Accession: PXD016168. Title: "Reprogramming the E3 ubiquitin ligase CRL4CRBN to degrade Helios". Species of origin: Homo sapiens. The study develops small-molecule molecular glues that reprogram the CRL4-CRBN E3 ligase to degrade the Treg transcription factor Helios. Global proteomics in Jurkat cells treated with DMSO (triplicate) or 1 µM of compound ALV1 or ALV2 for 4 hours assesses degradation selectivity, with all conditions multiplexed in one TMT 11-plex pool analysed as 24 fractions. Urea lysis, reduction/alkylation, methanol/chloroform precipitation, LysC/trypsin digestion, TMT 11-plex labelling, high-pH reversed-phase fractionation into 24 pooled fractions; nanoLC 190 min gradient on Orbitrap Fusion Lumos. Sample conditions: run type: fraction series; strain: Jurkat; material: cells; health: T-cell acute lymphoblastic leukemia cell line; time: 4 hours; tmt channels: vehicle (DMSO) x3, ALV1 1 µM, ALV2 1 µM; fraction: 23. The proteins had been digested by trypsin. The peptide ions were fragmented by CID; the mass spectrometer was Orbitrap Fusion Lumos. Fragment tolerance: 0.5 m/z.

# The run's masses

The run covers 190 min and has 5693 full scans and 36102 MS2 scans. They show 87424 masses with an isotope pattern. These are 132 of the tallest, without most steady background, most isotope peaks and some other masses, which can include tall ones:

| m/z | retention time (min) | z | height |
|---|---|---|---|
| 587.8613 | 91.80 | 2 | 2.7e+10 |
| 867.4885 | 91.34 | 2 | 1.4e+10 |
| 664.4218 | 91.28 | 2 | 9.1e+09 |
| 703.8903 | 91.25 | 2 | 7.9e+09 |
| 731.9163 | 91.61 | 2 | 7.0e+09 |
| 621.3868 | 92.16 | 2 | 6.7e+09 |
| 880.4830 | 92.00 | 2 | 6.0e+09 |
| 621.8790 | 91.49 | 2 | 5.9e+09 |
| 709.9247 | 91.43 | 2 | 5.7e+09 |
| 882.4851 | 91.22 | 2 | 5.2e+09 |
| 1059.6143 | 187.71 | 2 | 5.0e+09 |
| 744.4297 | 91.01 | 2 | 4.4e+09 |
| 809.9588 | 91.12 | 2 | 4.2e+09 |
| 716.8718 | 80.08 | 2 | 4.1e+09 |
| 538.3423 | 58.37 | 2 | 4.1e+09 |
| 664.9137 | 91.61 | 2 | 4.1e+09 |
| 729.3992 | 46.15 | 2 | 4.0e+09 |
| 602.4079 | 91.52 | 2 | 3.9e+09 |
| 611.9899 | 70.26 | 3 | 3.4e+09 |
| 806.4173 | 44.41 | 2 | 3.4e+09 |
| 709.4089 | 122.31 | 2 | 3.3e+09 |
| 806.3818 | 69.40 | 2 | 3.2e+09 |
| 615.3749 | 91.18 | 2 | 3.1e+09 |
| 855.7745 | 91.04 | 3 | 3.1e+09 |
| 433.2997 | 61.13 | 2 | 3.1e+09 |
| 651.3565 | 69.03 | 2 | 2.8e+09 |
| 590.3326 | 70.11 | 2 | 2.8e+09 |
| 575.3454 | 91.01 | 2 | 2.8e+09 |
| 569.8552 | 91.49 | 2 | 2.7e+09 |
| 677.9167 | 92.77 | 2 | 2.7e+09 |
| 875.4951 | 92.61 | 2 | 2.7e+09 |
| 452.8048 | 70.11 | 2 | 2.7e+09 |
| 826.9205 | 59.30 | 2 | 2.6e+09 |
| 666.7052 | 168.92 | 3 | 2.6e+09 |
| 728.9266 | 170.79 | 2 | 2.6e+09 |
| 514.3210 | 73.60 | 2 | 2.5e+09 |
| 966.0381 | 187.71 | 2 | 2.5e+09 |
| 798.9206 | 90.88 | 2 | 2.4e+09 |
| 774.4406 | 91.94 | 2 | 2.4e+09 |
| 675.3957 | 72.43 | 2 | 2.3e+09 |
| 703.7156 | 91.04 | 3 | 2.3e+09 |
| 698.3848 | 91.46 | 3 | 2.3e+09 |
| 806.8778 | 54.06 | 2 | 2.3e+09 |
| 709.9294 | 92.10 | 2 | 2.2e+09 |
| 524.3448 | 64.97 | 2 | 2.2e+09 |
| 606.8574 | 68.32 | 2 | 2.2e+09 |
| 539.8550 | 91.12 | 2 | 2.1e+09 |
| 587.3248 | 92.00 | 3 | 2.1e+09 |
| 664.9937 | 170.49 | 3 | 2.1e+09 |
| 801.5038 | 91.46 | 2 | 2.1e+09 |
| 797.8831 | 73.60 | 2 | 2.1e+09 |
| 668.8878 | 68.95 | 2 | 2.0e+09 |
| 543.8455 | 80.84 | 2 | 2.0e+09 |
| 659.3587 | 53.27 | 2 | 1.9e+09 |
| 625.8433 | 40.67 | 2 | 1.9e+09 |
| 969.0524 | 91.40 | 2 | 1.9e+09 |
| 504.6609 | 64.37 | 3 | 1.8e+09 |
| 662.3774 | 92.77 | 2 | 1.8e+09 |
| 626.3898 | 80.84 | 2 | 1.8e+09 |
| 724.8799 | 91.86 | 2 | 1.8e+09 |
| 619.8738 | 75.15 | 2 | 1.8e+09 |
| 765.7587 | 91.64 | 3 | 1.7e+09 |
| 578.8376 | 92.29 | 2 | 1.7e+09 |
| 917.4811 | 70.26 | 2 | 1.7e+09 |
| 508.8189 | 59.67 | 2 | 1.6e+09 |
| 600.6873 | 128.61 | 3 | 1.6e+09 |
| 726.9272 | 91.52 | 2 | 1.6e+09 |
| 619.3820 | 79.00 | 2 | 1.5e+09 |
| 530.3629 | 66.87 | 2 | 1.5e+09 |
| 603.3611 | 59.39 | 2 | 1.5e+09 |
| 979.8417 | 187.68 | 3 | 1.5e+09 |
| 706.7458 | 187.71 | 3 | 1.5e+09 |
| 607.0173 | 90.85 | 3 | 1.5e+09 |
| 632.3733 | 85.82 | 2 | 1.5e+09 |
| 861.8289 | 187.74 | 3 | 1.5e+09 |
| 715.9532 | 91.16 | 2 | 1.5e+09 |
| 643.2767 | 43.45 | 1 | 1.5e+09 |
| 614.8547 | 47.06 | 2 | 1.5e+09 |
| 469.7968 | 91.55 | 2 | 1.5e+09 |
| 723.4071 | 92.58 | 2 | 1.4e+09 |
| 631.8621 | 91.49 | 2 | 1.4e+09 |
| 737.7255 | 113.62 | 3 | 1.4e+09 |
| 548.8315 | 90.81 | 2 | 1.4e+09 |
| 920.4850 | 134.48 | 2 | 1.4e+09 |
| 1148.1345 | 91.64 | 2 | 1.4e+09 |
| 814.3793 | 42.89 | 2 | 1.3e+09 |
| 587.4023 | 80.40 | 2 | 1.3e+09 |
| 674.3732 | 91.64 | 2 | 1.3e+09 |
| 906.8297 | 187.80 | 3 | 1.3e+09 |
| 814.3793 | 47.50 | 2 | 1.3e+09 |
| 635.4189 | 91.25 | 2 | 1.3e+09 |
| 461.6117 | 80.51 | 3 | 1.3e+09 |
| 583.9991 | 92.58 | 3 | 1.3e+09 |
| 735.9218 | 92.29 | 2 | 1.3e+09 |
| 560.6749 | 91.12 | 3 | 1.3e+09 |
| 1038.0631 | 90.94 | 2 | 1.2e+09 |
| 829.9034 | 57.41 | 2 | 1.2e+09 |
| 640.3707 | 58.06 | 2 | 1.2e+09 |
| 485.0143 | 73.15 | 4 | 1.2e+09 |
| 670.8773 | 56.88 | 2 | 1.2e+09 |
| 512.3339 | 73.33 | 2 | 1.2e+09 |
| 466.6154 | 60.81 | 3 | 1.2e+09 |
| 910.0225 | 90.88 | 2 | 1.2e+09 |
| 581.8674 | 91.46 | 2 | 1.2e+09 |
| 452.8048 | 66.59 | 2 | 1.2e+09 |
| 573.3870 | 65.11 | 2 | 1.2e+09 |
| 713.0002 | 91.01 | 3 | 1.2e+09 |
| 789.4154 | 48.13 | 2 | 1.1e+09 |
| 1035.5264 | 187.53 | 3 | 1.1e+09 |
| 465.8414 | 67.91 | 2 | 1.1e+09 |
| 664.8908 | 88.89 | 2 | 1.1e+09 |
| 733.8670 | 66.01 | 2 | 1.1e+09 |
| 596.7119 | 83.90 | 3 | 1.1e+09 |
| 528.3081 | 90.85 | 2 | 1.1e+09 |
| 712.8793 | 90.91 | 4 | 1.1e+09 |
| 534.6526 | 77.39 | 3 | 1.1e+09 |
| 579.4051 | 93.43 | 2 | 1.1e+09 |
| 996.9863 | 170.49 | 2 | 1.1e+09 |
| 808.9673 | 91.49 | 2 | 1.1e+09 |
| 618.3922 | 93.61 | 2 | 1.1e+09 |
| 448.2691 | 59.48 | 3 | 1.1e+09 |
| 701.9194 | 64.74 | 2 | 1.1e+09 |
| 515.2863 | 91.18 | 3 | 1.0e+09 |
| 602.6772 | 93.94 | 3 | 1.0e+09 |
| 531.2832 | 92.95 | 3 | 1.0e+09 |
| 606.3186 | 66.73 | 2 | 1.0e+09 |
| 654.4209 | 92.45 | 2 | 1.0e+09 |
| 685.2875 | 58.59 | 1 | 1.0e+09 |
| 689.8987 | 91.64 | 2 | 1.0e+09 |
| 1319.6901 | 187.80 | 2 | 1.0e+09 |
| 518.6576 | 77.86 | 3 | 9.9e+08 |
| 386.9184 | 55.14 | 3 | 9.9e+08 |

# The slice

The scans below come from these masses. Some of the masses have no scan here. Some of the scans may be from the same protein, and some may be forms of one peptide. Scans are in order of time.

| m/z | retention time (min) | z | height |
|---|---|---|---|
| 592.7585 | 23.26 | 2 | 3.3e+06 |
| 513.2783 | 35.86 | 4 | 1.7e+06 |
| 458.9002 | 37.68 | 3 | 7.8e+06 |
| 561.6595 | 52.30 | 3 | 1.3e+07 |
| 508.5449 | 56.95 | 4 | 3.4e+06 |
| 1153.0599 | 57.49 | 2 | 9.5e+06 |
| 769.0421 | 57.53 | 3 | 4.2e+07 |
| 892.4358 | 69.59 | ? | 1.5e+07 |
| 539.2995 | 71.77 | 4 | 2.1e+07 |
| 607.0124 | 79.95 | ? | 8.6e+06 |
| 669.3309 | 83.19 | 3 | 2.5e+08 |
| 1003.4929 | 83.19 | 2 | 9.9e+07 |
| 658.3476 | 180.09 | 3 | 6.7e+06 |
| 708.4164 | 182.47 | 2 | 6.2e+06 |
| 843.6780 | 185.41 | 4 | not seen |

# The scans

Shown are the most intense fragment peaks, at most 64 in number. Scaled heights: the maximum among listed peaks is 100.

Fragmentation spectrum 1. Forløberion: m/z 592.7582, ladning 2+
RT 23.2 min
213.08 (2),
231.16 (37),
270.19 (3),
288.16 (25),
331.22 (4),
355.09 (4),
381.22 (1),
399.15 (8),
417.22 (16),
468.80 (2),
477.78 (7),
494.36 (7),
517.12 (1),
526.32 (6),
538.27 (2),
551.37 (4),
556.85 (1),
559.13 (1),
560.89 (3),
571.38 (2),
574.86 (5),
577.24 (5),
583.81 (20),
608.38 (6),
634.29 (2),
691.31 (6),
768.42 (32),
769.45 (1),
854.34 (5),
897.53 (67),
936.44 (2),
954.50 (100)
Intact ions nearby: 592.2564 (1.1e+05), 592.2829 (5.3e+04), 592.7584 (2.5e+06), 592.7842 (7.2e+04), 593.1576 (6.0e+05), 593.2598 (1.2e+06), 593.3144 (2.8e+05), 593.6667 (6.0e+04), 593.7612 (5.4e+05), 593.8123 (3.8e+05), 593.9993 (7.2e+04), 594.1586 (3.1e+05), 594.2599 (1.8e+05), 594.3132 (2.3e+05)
Peptide: [+229.1629]-TYGGC[+57.0215]EGPD (almost certain, 99%)
Protein: Elongin-C (ELOC, Q15369)
Peak identities:
213.08 (2) ?,
231.16 (37) y2,
270.19 (3) y3-H2O,
288.16 (25) y3,
331.22 (4) b1,
355.09 (4) ?,
381.22 (1) ?,
399.15 (8) y4-H2O,
417.22 (16) y4,
468.80 (2) ?,
477.78 (7) ?,
494.36 (7) b2,
517.12 (1) ?,
526.32 (6) ?,
538.27 (2) ?,
551.37 (4) b3,
556.85 (1) ?,
559.13 (1) ?,
560.89 (3) ?,
571.38 (2) ?,
574.86 (5) ?,
577.24 (5) y5,
583.81 (20) parent-H2O^2,
608.38 (6) b4,
634.29 (2) y6,
691.31 (6) y7,
768.42 (32) b5,
769.45 (1) b5 iso1,
854.34 (5) y8,
897.53 (67) b6,
936.44 (2) b7-H2O,
954.50 (100) b7

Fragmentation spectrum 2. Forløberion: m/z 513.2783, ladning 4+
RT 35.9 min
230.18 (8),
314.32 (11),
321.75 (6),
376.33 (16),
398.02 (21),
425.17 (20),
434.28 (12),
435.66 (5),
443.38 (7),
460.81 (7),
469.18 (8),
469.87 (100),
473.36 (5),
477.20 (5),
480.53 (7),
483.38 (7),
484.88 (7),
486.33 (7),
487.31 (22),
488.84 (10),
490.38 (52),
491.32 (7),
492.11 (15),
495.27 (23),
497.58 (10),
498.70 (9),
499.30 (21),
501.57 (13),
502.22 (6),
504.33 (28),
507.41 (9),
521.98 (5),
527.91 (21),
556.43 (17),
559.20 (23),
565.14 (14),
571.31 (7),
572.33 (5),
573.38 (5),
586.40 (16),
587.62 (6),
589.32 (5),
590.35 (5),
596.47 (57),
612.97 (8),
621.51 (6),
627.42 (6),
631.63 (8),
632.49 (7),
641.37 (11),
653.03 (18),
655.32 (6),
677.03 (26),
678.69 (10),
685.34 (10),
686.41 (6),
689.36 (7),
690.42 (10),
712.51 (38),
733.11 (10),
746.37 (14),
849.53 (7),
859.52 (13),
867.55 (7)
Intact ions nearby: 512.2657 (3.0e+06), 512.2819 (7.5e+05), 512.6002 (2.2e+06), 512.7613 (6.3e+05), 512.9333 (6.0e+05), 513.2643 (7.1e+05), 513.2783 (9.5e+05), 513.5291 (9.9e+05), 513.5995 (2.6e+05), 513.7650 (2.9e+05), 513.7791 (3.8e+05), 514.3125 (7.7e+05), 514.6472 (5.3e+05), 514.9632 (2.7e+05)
Peptide: [+229.1629]-QEVC[+57.0215]IHDLQAHNK[+229.1629] (almost certain, 99%)
Protein: F-box-like/WD repeat-containing protein TBL1X (TBL1X, O60907)
Peak identities:
230.18 (8) ?,
314.32 (11) y3^2 or y6^3,
321.75 (6) ?,
376.33 (16) y1,
398.02 (21) ?,
425.17 (20) ?,
434.28 (12) ?,
435.66 (5) ?,
443.38 (7) ?,
460.81 (7) ?,
469.18 (8) ?,
469.87 (100) y6^2,
473.36 (5) y2-NH3,
477.20 (5) ?,
480.53 (7) ?,
483.38 (7) ?,
484.88 (7) ?,
486.33 (7) ?,
487.31 (22) b2,
488.84 (10) ?,
490.38 (52) y2,
491.32 (7) y2 iso1,
492.11 (15) ?,
495.27 (23) ?,
497.58 (10) ?,
498.70 (9) ?,
499.30 (21) ?,
501.57 (13) ?,
502.22 (6) ?,
504.33 (28) ?,
507.41 (9) ?,
521.98 (5) ?,
527.91 (21) y7^2,
556.43 (17) b7^2,
559.20 (23) ?,
565.14 (14) ?,
571.31 (7) ?,
572.33 (5) ?,
573.38 (5) ?,
586.40 (16) b3,
587.62 (6) ?,
589.32 (5) ?,
590.35 (5) ?,
596.47 (57) y8^2,
612.97 (8) b8^2,
621.51 (6) ?,
627.42 (6) y3,
631.63 (8) ?,
632.49 (7) ?,
641.37 (11) ?,
653.03 (18) y9^2,
655.32 (6) ?,
677.03 (26) b9^2,
678.69 (10) ?,
685.34 (10) ?,
686.41 (6) ?,
689.36 (7) ?,
690.42 (10) ?,
712.51 (38) b10^2,
733.11 (10) y10^2,
746.37 (14) b4,
849.53 (7) ?,
859.52 (13) b5,
867.55 (7) ?

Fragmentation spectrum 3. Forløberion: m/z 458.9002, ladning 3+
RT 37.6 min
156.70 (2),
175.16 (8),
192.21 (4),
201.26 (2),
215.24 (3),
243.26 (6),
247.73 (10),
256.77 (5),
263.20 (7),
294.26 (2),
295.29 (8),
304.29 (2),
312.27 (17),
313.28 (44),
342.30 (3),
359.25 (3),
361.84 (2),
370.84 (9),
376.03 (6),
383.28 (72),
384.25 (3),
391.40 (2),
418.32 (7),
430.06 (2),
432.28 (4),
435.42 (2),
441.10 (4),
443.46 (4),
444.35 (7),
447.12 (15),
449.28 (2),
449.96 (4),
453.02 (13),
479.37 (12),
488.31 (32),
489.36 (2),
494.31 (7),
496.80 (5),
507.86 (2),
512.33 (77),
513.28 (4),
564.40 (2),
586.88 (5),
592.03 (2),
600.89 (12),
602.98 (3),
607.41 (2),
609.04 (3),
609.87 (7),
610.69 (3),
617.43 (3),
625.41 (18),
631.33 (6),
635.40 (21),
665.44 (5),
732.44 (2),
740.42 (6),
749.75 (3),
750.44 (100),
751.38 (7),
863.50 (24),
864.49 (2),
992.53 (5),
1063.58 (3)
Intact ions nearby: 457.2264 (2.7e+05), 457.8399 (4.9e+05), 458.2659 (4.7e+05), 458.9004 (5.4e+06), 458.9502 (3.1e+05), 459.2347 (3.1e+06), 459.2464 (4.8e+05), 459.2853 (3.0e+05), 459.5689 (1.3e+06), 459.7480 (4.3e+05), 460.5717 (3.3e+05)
Peptide: [+229.1629]-EEFDLEAHR (almost certain, 99%)
Protein: Transcriptional adapter 1 (TADA1, Q96BN2)
Peak identities:
156.70 (2) y2^2,
175.16 (8) y1,
192.21 (4) y3^2,
201.26 (2) ?,
215.24 (3) ?,
243.26 (6) ?,
247.73 (10) y4-H2O^2 or y6^3,
256.77 (5) y4^2,
263.20 (7) ?,
294.26 (2) y2-H2O,
295.29 (8) y2-NH3,
304.29 (2) ?,
312.27 (17) y2,
313.28 (44) y5^2,
342.30 (3) ?,
359.25 (3) b1,
361.84 (2) ?,
370.84 (9) y6^2,
376.03 (6) ?,
383.28 (72) y3,
384.25 (3) y3 iso1,
391.40 (2) ?,
418.32 (7) ?,
430.06 (2) ?,
432.28 (4) b5^2,
435.42 (2) ?,
441.10 (4) ?,
443.46 (4) ?,
444.35 (7) y7^2,
447.12 (15) ?,
449.28 (2) ?,
449.96 (4) ?,
453.02 (13) parent-H2O^3,
479.37 (12) ?,
488.31 (32) b2,
489.36 (2) b2 iso1,
494.31 (7) y4-H2O,
496.80 (5) b6^2,
507.86 (2) ?,
512.33 (77) y4,
513.28 (4) y4 iso1,
564.40 (2) ?,
586.88 (5) ?,
592.03 (2) ?,
600.89 (12) b8^2,
602.98 (3) ?,
607.41 (2) ?,
609.04 (3) ?,
609.87 (7) ?,
610.69 (3) ?,
617.43 (3) b3-H2O,
625.41 (18) y5,
631.33 (6) ?,
635.40 (21) b3,
665.44 (5) ?,
732.44 (2) ?,
740.42 (6) y6,
749.75 (3) ?,
750.44 (100) b4,
751.38 (7) b4 iso1,
863.50 (24) b5,
864.49 (2) b5 iso1,
992.53 (5) b6,
1063.58 (3) b7

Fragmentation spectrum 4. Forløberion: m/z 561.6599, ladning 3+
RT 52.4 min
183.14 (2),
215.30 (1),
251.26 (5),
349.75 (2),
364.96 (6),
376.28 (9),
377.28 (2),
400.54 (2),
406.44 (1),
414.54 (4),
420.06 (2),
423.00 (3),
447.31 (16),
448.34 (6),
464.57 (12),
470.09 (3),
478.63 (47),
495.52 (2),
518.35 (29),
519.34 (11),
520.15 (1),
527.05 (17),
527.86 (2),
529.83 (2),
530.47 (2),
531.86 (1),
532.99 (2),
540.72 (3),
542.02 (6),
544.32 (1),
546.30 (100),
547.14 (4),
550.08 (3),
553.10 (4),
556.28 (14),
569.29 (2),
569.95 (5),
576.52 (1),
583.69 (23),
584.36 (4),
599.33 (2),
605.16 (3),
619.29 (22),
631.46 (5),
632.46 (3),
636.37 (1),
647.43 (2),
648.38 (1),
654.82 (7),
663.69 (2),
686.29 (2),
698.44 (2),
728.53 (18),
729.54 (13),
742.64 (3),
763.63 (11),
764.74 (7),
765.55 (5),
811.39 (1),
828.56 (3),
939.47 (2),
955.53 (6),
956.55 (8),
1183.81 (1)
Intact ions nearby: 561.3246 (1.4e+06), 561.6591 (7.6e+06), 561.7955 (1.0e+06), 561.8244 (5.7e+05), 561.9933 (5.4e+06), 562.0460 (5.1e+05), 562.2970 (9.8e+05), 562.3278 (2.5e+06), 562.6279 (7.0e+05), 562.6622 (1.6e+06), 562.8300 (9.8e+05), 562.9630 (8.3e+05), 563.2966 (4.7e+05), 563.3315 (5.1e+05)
Peptide: [+229.1629]-RDYYQPLAAK[+229.1629] (almost certain, 99%)
Protein: GEM-interacting protein (GMIP, Q9P107)
Peak identities:
183.14 (2) ?,
215.30 (1) ?,
251.26 (5) b2^2,
349.75 (2) ?,
364.96 (6) y5^2,
376.28 (9) y1,
377.28 (2) y1 iso1,
400.54 (2) ?,
406.44 (1) ?,
414.54 (4) ?,
420.06 (2) ?,
423.00 (3) ?,
447.31 (16) y2,
448.34 (6) y2 iso1,
464.57 (12) ?,
470.09 (3) ?,
478.63 (47) b5^2,
495.52 (2) ?,
518.35 (29) y3,
519.34 (11) y3 iso1,
520.15 (1) ?,
527.05 (17) b6^2,
527.86 (2) ?,
529.83 (2) ?,
530.47 (2) ?,
531.86 (1) ?,
532.99 (2) ?,
540.72 (3) ?,
542.02 (6) ?,
544.32 (1) ?,
546.30 (100) ?,
547.14 (4) ?,
550.08 (3) ?,
553.10 (4) ?,
556.28 (14) ?,
569.29 (2) ?,
569.95 (5) ?,
576.52 (1) ?,
583.69 (23) b7^2 or y8-NH3^2,
584.36 (4) ?,
599.33 (2) ?,
605.16 (3) ?,
619.29 (22) b8^2,
631.46 (5) y4,
632.46 (3) y4 iso1,
636.37 (1) ?,
647.43 (2) ?,
648.38 (1) ?,
654.82 (7) ?,
663.69 (2) ?,
686.29 (2) ?,
698.44 (2) ?,
728.53 (18) y5,
729.54 (13) ?,
742.64 (3) ?,
763.63 (11) ?,
764.74 (7) ?,
765.55 (5) ?,
811.39 (1) ?,
828.56 (3) ?,
939.47 (2) ?,
955.53 (6) b5,
956.55 (8) ?,
1183.81 (1) ?

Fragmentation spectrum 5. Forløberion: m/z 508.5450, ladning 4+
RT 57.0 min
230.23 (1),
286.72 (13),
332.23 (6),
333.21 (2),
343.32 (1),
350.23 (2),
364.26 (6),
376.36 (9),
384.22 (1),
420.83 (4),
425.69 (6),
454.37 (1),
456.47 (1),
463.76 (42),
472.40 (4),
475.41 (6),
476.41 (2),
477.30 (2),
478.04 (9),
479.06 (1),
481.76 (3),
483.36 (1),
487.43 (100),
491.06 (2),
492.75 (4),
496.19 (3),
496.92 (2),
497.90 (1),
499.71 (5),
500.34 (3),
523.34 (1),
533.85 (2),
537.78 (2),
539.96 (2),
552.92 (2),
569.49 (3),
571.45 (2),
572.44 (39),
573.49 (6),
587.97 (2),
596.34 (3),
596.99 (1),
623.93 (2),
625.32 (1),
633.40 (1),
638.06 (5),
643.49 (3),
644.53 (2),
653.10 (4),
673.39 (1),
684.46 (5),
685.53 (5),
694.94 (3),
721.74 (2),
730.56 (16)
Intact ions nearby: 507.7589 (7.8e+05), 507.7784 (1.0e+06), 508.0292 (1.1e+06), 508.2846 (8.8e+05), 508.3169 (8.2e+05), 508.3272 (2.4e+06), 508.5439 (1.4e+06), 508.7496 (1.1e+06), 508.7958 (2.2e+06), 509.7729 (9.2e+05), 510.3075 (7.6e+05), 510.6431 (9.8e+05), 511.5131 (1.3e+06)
Peptide: [+229.1629]-EC[+57.0215]AHLLLAHNAPVK[+229.1629] (almost certain, 99%)
Protein: Ankyrin repeat domain-containing protein 13C (ANKRD13C, Q8N6S4)
Peak identities:
230.23 (1) ?,
286.72 (13) y3^2,
332.23 (6) ?,
333.21 (2) ?,
343.32 (1) ?,
350.23 (2) ?,
364.26 (6) ?,
376.36 (9) y1,
384.22 (1) ?,
420.83 (4) ?,
425.69 (6) ?,
454.37 (1) ?,
456.47 (1) ?,
463.76 (42) b10^3,
472.40 (4) ?,
475.41 (6) y2,
476.41 (2) y2 iso1,
477.30 (2) ?,
478.04 (9) ?,
479.06 (1) ?,
481.76 (3) ?,
483.36 (1) ?,
487.43 (100) b11^3,
491.06 (2) ?,
492.75 (4) ?,
496.19 (3) ?,
496.92 (2) ?,
497.90 (1) ?,
499.71 (5) ?,
500.34 (3) ?,
523.34 (1) ?,
533.85 (2) ?,
537.78 (2) ?,
539.96 (2) ?,
552.92 (2) ?,
569.49 (3) b8^2,
571.45 (2) ?,
572.44 (39) y3,
573.49 (6) y3 iso1,
587.97 (2) ?,
596.34 (3) y9^2,
596.99 (1) ?,
623.93 (2) ?,
625.32 (1) ?,
633.40 (1) ?,
638.06 (5) b9^2,
643.49 (3) y4,
644.53 (2) y4 iso1,
653.10 (4) y10^2,
673.39 (1) ?,
684.46 (5) ?,
685.53 (5) ?,
694.94 (3) b10^2,
721.74 (2) ?,
730.56 (16) b11^2

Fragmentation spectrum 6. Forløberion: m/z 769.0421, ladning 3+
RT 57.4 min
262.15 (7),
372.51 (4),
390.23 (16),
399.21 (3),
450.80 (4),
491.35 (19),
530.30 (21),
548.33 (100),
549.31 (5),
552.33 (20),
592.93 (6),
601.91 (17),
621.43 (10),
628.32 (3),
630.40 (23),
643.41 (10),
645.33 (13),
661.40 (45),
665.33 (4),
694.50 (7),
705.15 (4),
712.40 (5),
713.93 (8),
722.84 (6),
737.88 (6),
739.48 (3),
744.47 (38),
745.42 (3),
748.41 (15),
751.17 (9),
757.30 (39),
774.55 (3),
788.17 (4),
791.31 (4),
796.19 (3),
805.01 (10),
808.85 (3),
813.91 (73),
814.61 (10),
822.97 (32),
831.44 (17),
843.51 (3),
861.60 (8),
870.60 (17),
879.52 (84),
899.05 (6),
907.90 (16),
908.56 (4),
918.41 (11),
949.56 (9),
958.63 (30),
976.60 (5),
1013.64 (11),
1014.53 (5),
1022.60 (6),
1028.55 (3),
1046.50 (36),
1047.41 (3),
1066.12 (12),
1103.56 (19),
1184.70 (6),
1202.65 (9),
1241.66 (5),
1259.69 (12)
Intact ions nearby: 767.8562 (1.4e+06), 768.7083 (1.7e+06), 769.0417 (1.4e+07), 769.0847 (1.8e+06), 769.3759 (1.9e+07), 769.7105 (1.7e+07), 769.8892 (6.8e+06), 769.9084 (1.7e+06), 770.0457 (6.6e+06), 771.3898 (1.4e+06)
Peptide: [+229.1629]-DGGGEVSSQGPEDSLLGTQSR (almost certain, 99%)
Protein: GEM-interacting protein (GMIP, Q9P107)
Peak identities:
262.15 (7) y2,
372.51 (4) ?,
390.23 (16) y3,
399.21 (3) ?,
450.80 (4) ?,
491.35 (19) y4,
530.30 (21) y5-H2O,
548.33 (100) y5,
549.31 (5) y5 iso1,
552.33 (20) b10^2,
592.93 (6) ?,
601.91 (17) y11^2,
621.43 (10) y12-H2O^2,
628.32 (3) ?,
630.40 (23) y12^2,
643.41 (10) y6-H2O,
645.33 (13) b5,
661.40 (45) y6,
665.33 (4) b12^2,
694.50 (7) y13^2,
705.15 (4) ?,
712.40 (5) ?,
713.93 (8) b13-H2O^2,
722.84 (6) b13^2,
737.88 (6) y14^2,
739.48 (3) ?,
744.47 (38) b6,
745.42 (3) b6 iso1,
748.41 (15) ?,
751.17 (9) ?,
757.30 (39) b14-H2O^2,
774.55 (3) y7,
788.17 (4) ?,
791.31 (4) ?,
796.19 (3) ?,
805.01 (10) ?,
808.85 (3) ?,
813.91 (73) b15-H2O^2,
814.61 (10) ?,
822.97 (32) b15^2,
831.44 (17) b7,
843.51 (3) y8-H2O,
861.60 (8) y8,
870.60 (17) b16-H2O^2,
879.52 (84) b16^2,
899.05 (6) b17-H2O^2,
907.90 (16) b17^2,
908.56 (4) ?,
918.41 (11) b8,
949.56 (9) b18-H2O^2,
958.63 (30) b18^2 or y9-H2O,
976.60 (5) y9,
1013.64 (11) b19-H2O^2,
1014.53 (5) ?,
1022.60 (6) b19^2,
1028.55 (3) b9-H2O,
1046.50 (36) b9,
1047.41 (3) b9 iso1,
1066.12 (12) b20^2,
1103.56 (19) b10,
1184.70 (6) y11-H2O,
1202.65 (9) y11,
1241.66 (5) y12-H2O,
1259.69 (12) y12

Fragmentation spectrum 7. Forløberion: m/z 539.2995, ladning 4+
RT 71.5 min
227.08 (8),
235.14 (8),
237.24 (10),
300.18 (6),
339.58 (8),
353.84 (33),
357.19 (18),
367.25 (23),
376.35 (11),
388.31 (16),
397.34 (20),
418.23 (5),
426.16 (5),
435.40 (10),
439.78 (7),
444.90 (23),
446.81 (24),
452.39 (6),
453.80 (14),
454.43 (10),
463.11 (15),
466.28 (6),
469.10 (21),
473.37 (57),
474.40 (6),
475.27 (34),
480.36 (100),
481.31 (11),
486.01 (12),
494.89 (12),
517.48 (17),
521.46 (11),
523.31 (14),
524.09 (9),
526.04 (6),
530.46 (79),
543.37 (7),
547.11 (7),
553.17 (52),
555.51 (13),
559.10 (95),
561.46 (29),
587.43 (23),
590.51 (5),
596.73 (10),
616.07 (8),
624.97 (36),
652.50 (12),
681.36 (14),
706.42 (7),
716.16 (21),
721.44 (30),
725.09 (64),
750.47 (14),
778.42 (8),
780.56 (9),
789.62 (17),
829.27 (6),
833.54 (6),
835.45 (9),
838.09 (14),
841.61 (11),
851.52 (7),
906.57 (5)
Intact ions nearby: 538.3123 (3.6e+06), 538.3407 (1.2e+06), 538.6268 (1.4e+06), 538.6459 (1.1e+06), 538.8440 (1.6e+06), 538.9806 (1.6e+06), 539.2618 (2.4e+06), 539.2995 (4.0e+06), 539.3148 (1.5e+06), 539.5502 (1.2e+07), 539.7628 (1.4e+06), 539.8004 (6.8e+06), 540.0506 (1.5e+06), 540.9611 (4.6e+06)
Peptide: [+229.1629]-HLPESLYPHTYNPK[+229.1629] (almost certain, 99%)
Protein: DNA topoisomerase 2-binding protein 1 (TOPBP1, Q92547)
Peak identities:
227.08 (8) ?,
235.14 (8) ?,
237.24 (10) y2^2,
300.18 (6) ?,
339.58 (8) ?,
353.84 (33) b4^2,
357.19 (18) ?,
367.25 (23) b1,
376.35 (11) y1,
388.31 (16) ?,
397.34 (20) b5^2,
418.23 (5) ?,
426.16 (5) ?,
435.40 (10) ?,
439.78 (7) ?,
444.90 (23) ?,
446.81 (24) ?,
452.39 (6) a2,
453.80 (14) b6^2,
454.43 (10) ?,
463.11 (15) ?,
466.28 (6) ?,
469.10 (21) ?,
473.37 (57) y2,
474.40 (6) y2 iso1,
475.27 (34) ?,
480.36 (100) b2,
481.31 (11) b2 iso1,
486.01 (12) ?,
494.89 (12) y6^2,
517.48 (17) ?,
521.46 (11) ?,
523.31 (14) ?,
524.09 (9) ?,
526.04 (6) ?,
530.46 (79) ?,
543.37 (7) y7^2,
547.11 (7) ?,
553.17 (52) ?,
555.51 (13) ?,
559.10 (95) y12^3,
561.46 (29) ?,
587.43 (23) y3,
590.51 (5) ?,
596.73 (10) ?,
616.07 (8) ?,
624.97 (36) y8^2,
652.50 (12) b9^2,
681.36 (14) y9^2,
706.42 (7) b4,
716.16 (21) ?,
721.44 (30) ?,
725.09 (64) y10^2,
750.47 (14) y4,
778.42 (8) ?,
780.56 (9) ?,
789.62 (17) y11^2,
829.27 (6) ?,
833.54 (6) y5-H2O,
835.45 (9) ?,
838.09 (14) y12^2,
841.61 (11) b12^2,
851.52 (7) y5,
906.57 (5) b6

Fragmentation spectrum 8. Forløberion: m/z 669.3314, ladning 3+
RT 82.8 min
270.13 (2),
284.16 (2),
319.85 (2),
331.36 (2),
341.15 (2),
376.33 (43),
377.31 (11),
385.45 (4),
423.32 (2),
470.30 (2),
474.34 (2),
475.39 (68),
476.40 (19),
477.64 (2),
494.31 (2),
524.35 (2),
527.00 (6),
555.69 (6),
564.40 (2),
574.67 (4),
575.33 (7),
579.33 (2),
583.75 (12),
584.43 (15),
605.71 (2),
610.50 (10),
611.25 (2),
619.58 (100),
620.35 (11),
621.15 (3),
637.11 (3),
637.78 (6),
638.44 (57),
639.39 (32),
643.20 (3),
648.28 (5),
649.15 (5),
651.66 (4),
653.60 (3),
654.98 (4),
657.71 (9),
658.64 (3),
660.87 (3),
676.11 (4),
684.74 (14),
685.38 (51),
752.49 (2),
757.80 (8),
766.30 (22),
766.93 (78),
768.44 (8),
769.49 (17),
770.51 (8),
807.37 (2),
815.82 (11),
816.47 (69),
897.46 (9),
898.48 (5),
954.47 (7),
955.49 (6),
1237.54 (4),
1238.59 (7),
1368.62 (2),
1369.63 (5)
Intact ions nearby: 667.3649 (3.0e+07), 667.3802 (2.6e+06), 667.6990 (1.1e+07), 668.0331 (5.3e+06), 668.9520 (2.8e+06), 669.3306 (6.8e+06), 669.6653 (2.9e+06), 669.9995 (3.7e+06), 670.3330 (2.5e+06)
Relative to scan 1, this peptide measures about 821.47 Da heavier. Recurring here: scan 1's b1, b2, b5, b6 and b7. Shifted by that mass: scan 1's y4 to 1238.59 (y9 here).
Peptide: [+229.1629]-TYGGC[+57.0215]EGPDAMYVK[+229.1629] (almost certain, 99%)
Protein: Elongin-C (ELOC, Q15369)
Peak identities:
270.13 (2) ?,
284.16 (2) ?,
319.85 (2) ?,
331.36 (2) b1,
341.15 (2) ?,
376.33 (43) y1,
377.31 (11) y1 iso1,
385.45 (4) y4^2,
423.32 (2) ?,
470.30 (2) ?,
474.34 (2) ?,
475.39 (68) y2,
476.40 (19) y2 iso1,
477.64 (2) ?,
494.31 (2) b2,
524.35 (2) ?,
527.00 (6) y7^2,
555.69 (6) ?,
564.40 (2) ?,
574.67 (4) ?,
575.33 (7) ?,
579.33 (2) ?,
583.75 (12) b9^2,
584.43 (15) ?,
605.71 (2) ?,
610.50 (10) b10-H2O^2,
611.25 (2) ?,
619.58 (100) b10^2,
620.35 (11) ?,
621.15 (3) ?,
637.11 (3) ?,
637.78 (6) ?,
638.44 (57) y3,
639.39 (32) ?,
643.20 (3) ?,
648.28 (5) ?,
649.15 (5) ?,
651.66 (4) ?,
653.60 (3) ?,
654.98 (4) ?,
657.71 (9) ?,
658.64 (3) ?,
660.87 (3) ?,
676.11 (4) ?,
684.74 (14) b11^2,
685.38 (51) ?,
752.49 (2) ?,
757.80 (8) b12-H2O^2 or b12-NH3^2,
766.30 (22) b12^2,
766.93 (78) ?,
768.44 (8) b5,
769.49 (17) y4,
770.51 (8) y4 iso1,
807.37 (2) ?,
815.82 (11) b13^2,
816.47 (69) ?,
897.46 (9) b6,
898.48 (5) b6 iso1,
954.47 (7) b7,
955.49 (6) ?,
1237.54 (4) b10,
1238.59 (7) y9,
1368.62 (2) b11,
1369.63 (5) ?

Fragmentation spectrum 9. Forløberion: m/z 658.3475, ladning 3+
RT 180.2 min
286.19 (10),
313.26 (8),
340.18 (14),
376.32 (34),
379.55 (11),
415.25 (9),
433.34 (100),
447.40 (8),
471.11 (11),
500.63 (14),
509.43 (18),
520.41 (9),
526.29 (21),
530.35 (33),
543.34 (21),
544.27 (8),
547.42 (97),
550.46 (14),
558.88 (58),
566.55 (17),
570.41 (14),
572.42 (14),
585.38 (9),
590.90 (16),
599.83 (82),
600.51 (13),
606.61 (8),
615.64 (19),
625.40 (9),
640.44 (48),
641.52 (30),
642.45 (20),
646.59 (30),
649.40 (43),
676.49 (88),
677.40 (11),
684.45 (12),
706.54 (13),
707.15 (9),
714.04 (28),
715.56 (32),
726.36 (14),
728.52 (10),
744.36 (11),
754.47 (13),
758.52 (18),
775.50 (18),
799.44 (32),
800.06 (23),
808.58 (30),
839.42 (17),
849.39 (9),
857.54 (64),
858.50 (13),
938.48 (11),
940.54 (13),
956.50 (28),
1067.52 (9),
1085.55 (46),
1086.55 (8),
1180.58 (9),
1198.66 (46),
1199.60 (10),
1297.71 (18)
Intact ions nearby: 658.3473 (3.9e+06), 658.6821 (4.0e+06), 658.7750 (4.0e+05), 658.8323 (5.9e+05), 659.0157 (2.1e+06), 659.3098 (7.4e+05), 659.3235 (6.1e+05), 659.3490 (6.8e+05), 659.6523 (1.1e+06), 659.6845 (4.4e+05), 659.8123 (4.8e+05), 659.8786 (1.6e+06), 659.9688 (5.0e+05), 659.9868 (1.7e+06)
Peptide: EEVGEEAIVELVENGK[+229.1629] (almost certain, 99%)
Protein: Myosin-9 (MYH9, P35579)
Peak identities:
286.19 (10) ?,
313.26 (8) ?,
340.18 (14) b3-H2O,
376.32 (34) y1,
379.55 (11) ?,
415.25 (9) b4,
433.34 (100) y2,
447.40 (8) ?,
471.11 (11) ?,
500.63 (14) ?,
509.43 (18) y7^2,
520.41 (9) ?,
526.29 (21) b5-H2O,
530.35 (33) y3-NH3,
543.34 (21) b10^2,
544.27 (8) ?,
547.42 (97) y3,
550.46 (14) ?,
558.88 (58) y8^2,
566.55 (17) ?,
570.41 (14) ?,
572.42 (14) ?,
585.38 (9) ?,
590.90 (16) b11-H2O^2,
599.83 (82) b11^2,
600.51 (13) ?,
606.61 (8) y9-H2O^2,
615.64 (19) y9^2,
625.40 (9) ?,
640.44 (48) b12-H2O^2,
641.52 (30) ?,
642.45 (20) ?,
646.59 (30) ?,
649.40 (43) b12^2,
676.49 (88) y4,
677.40 (11) y4 iso1,
684.45 (12) ?,
706.54 (13) ?,
707.15 (9) ?,
714.04 (28) b13^2,
715.56 (32) y11^2,
726.36 (14) b7-H2O,
728.52 (10) ?,
744.36 (11) b7,
754.47 (13) ?,
758.52 (18) y5-NH3,
775.50 (18) y5,
799.44 (32) b15^2,
800.06 (23) ?,
808.58 (30) y13^2,
839.42 (17) b8-H2O,
849.39 (9) ?,
857.54 (64) b8 or y14^2,
858.50 (13) ?,
938.48 (11) b9-H2O,
940.54 (13) ?,
956.50 (28) b9,
1067.52 (9) b10-H2O,
1085.55 (46) b10,
1086.55 (8) b10 iso1,
1180.58 (9) b11-H2O,
1198.66 (46) b11,
1199.60 (10) b11 iso1,
1297.71 (18) b12

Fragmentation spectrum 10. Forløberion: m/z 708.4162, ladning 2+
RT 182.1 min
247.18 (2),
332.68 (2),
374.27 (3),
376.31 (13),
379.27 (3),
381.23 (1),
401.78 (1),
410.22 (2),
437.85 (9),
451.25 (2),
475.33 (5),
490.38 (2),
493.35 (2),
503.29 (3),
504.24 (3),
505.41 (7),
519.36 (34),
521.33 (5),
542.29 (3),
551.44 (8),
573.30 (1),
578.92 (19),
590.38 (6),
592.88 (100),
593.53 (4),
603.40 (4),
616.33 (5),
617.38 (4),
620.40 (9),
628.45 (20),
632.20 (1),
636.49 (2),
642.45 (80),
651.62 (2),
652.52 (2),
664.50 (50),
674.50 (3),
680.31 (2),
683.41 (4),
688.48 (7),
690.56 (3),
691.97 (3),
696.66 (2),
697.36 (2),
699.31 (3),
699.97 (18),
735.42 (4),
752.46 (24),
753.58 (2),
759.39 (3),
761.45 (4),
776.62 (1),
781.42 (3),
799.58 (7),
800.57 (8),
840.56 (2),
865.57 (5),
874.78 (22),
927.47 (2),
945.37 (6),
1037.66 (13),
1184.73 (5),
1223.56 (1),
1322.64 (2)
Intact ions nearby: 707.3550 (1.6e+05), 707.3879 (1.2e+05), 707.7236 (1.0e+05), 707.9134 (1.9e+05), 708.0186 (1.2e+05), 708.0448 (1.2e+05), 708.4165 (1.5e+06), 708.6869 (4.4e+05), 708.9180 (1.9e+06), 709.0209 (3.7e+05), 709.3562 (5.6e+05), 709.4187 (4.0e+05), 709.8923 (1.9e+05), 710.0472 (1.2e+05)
Peptide: [+229.1629]-IAHIPLYFVN (almost certain, 99%)
Protein: Aladin (AAAS, Q9NRG9)
Peak identities:
247.18 (2) ?,
332.68 (2) ?,
374.27 (3) ?,
376.31 (13) ?,
379.27 (3) y3,
381.23 (1) ?,
401.78 (1) ?,
410.22 (2) ?,
437.85 (9) b6^2,
451.25 (2) ?,
475.33 (5) ?,
490.38 (2) ?,
493.35 (2) ?,
503.29 (3) ?,
504.24 (3) ?,
505.41 (7) ?,
519.36 (34) b7^2,
521.33 (5) ?,
542.29 (3) y4,
551.44 (8) b3,
573.30 (1) ?,
578.92 (19) ?,
590.38 (6) ?,
592.88 (100) b8^2,
593.53 (4) ?,
603.40 (4) ?,
616.33 (5) ?,
617.38 (4) ?,
620.40 (9) ?,
628.45 (20) ?,
632.20 (1) ?,
636.49 (2) a4,
642.45 (80) b9^2,
651.62 (2) ?,
652.52 (2) ?,
664.50 (50) b4,
674.50 (3) ?,
680.31 (2) ?,
683.41 (4) ?,
688.48 (7) ?,
690.56 (3) ?,
691.97 (3) ?,
696.66 (2) ?,
697.36 (2) ?,
699.31 (3) ?,
699.97 (18) ?,
735.42 (4) y6-NH3,
752.46 (24) y6,
753.58 (2) y6 iso1,
759.39 (3) ?,
761.45 (4) b5,
776.62 (1) ?,
781.42 (3) ?,
799.58 (7) ?,
800.57 (8) ?,
840.56 (2) ?,
865.57 (5) y7,
874.78 (22) b6,
927.47 (2) ?,
945.37 (6) ?,
1037.66 (13) b7,
1184.73 (5) b8,
1223.56 (1) ?,
1322.64 (2) ?

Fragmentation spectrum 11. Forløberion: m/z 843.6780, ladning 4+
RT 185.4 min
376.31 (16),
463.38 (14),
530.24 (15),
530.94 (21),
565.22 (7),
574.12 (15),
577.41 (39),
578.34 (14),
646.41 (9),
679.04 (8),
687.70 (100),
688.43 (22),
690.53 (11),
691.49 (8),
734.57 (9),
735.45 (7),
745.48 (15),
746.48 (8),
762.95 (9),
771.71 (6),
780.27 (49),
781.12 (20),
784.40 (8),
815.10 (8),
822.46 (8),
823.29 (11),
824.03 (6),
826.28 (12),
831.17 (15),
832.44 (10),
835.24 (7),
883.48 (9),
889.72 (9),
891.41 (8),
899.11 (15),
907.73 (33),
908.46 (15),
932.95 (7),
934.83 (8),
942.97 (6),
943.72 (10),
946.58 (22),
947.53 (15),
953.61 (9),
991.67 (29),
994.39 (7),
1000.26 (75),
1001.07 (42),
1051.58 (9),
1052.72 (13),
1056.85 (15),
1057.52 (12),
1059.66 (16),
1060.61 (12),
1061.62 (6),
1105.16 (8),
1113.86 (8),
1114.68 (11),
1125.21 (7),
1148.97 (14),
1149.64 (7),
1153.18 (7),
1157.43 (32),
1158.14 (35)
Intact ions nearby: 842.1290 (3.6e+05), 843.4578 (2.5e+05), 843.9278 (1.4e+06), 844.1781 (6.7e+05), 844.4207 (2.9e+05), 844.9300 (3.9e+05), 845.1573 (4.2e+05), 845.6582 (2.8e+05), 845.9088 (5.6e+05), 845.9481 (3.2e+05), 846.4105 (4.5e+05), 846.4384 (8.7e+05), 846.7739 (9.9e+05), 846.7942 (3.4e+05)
Peptide: [+229.1629]-TLSDVSNISNINASC[+57.0215]VSESIC[+57.0215]NSLNSK[+229.1629] (almost certain, 99%)
Protein: DNA topoisomerase 2-binding protein 1 (TOPBP1, Q92547)
Peak identities:
376.31 (16) y1,
463.38 (14) y2,
530.24 (15) ?,
530.94 (21) ?,
565.22 (7) ?,
574.12 (15) ?,
577.41 (39) y3,
578.34 (14) y3 iso1,
646.41 (9) b4,
679.04 (8) ?,
687.70 (100) ?,
688.43 (22) ?,
690.53 (11) y4,
691.49 (8) ?,
734.57 (9) y11^2,
735.45 (7) ?,
745.48 (15) b5,
746.48 (8) b5 iso1,
762.95 (9) ?,
771.71 (6) ?,
780.27 (49) b13^2,
781.12 (20) ?,
784.40 (8) ?,
815.10 (8) ?,
822.46 (8) ?,
823.29 (11) ?,
824.03 (6) ?,
826.28 (12) ?,
831.17 (15) ?,
832.44 (10) b6,
835.24 (7) ?,
883.48 (9) ?,
889.72 (9) ?,
891.41 (8) y6,
899.11 (15) ?,
907.73 (33) y14^2,
908.46 (15) ?,
932.95 (7) ?,
934.83 (8) ?,
942.97 (6) y15^2,
943.72 (10) ?,
946.58 (22) b7,
947.53 (15) b7 iso1,
953.61 (9) ?,
991.67 (29) ?,
994.39 (7) ?,
1000.26 (75) y16^2,
1001.07 (42) ?,
1051.58 (9) y7,
1052.72 (13) ?,
1056.85 (15) y17^2,
1057.52 (12) ?,
1059.66 (16) b8,
1060.61 (12) b8 iso1,
1061.62 (6) ?,
1105.16 (8) ?,
1113.86 (8) y18^2,
1114.68 (11) ?,
1125.21 (7) ?,
1148.97 (14) ?,
1149.64 (7) ?,
1153.18 (7) ?,
1157.43 (32) y19^2,
1158.14 (35) ?

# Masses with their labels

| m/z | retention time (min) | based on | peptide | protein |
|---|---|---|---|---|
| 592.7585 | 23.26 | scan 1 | [+229.1629]-TYGGC[+57.0215]EGPD | ELOC |
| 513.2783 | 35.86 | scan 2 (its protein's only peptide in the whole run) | [+229.1629]-QEVC[+57.0215]IHDLQAHNK[+229.1629] | TBL1X (rests on one peptide) |
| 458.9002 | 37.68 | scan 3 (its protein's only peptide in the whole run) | [+229.1629]-EEFDLEAHR | TADA1 (rests on one peptide) |
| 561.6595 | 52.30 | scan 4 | [+229.1629]-RDYYQPLAAK[+229.1629] | GMIP |
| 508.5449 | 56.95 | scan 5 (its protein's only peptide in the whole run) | [+229.1629]-EC[+57.0215]AHLLLAHNAPVK[+229.1629] | ANKRD13C (rests on one peptide) |
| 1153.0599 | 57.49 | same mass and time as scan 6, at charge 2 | [+229.1629]-DGGGEVSSQGPEDSLLGTQSR | GMIP |
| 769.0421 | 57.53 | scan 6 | [+229.1629]-DGGGEVSSQGPEDSLLGTQSR | GMIP |
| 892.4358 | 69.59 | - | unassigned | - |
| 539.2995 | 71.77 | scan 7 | [+229.1629]-HLPESLYPHTYNPK[+229.1629] | TOPBP1 |
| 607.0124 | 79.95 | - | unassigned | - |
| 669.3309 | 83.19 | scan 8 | [+229.1629]-TYGGC[+57.0215]EGPDAMYVK[+229.1629] | ELOC |
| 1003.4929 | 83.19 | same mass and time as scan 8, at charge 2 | [+229.1629]-TYGGC[+57.0215]EGPDAMYVK[+229.1629] | ELOC |
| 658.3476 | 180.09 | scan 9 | EEVGEEAIVELVENGK[+229.1629] | MYH9 |
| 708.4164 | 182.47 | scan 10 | [+229.1629]-IAHIPLYFVN | AAAS |
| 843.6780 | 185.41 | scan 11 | [+229.1629]-TLSDVSNISNINASC[+57.0215]VSESIC[+57.0215]NSLNSK[+229.1629] | TOPBP1 |

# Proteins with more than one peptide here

- Scans 1 and 8: 2 peptides of Elongin-C (ELOC, Q15369). These scans cover residues 7-20 of its 112 residues.
- Scans 4 and 6: 2 peptides of GEM-interacting protein (GMIP, Q9P107). These scans cover residues 175-184 and 842-862 of its 970 residues.
- Scans 7 and 11: 2 peptides of DNA topoisomerase 2-binding protein 1 (TOPBP1, Q92547). These scans cover residues 310-336 and 983-996 of its 1522 residues.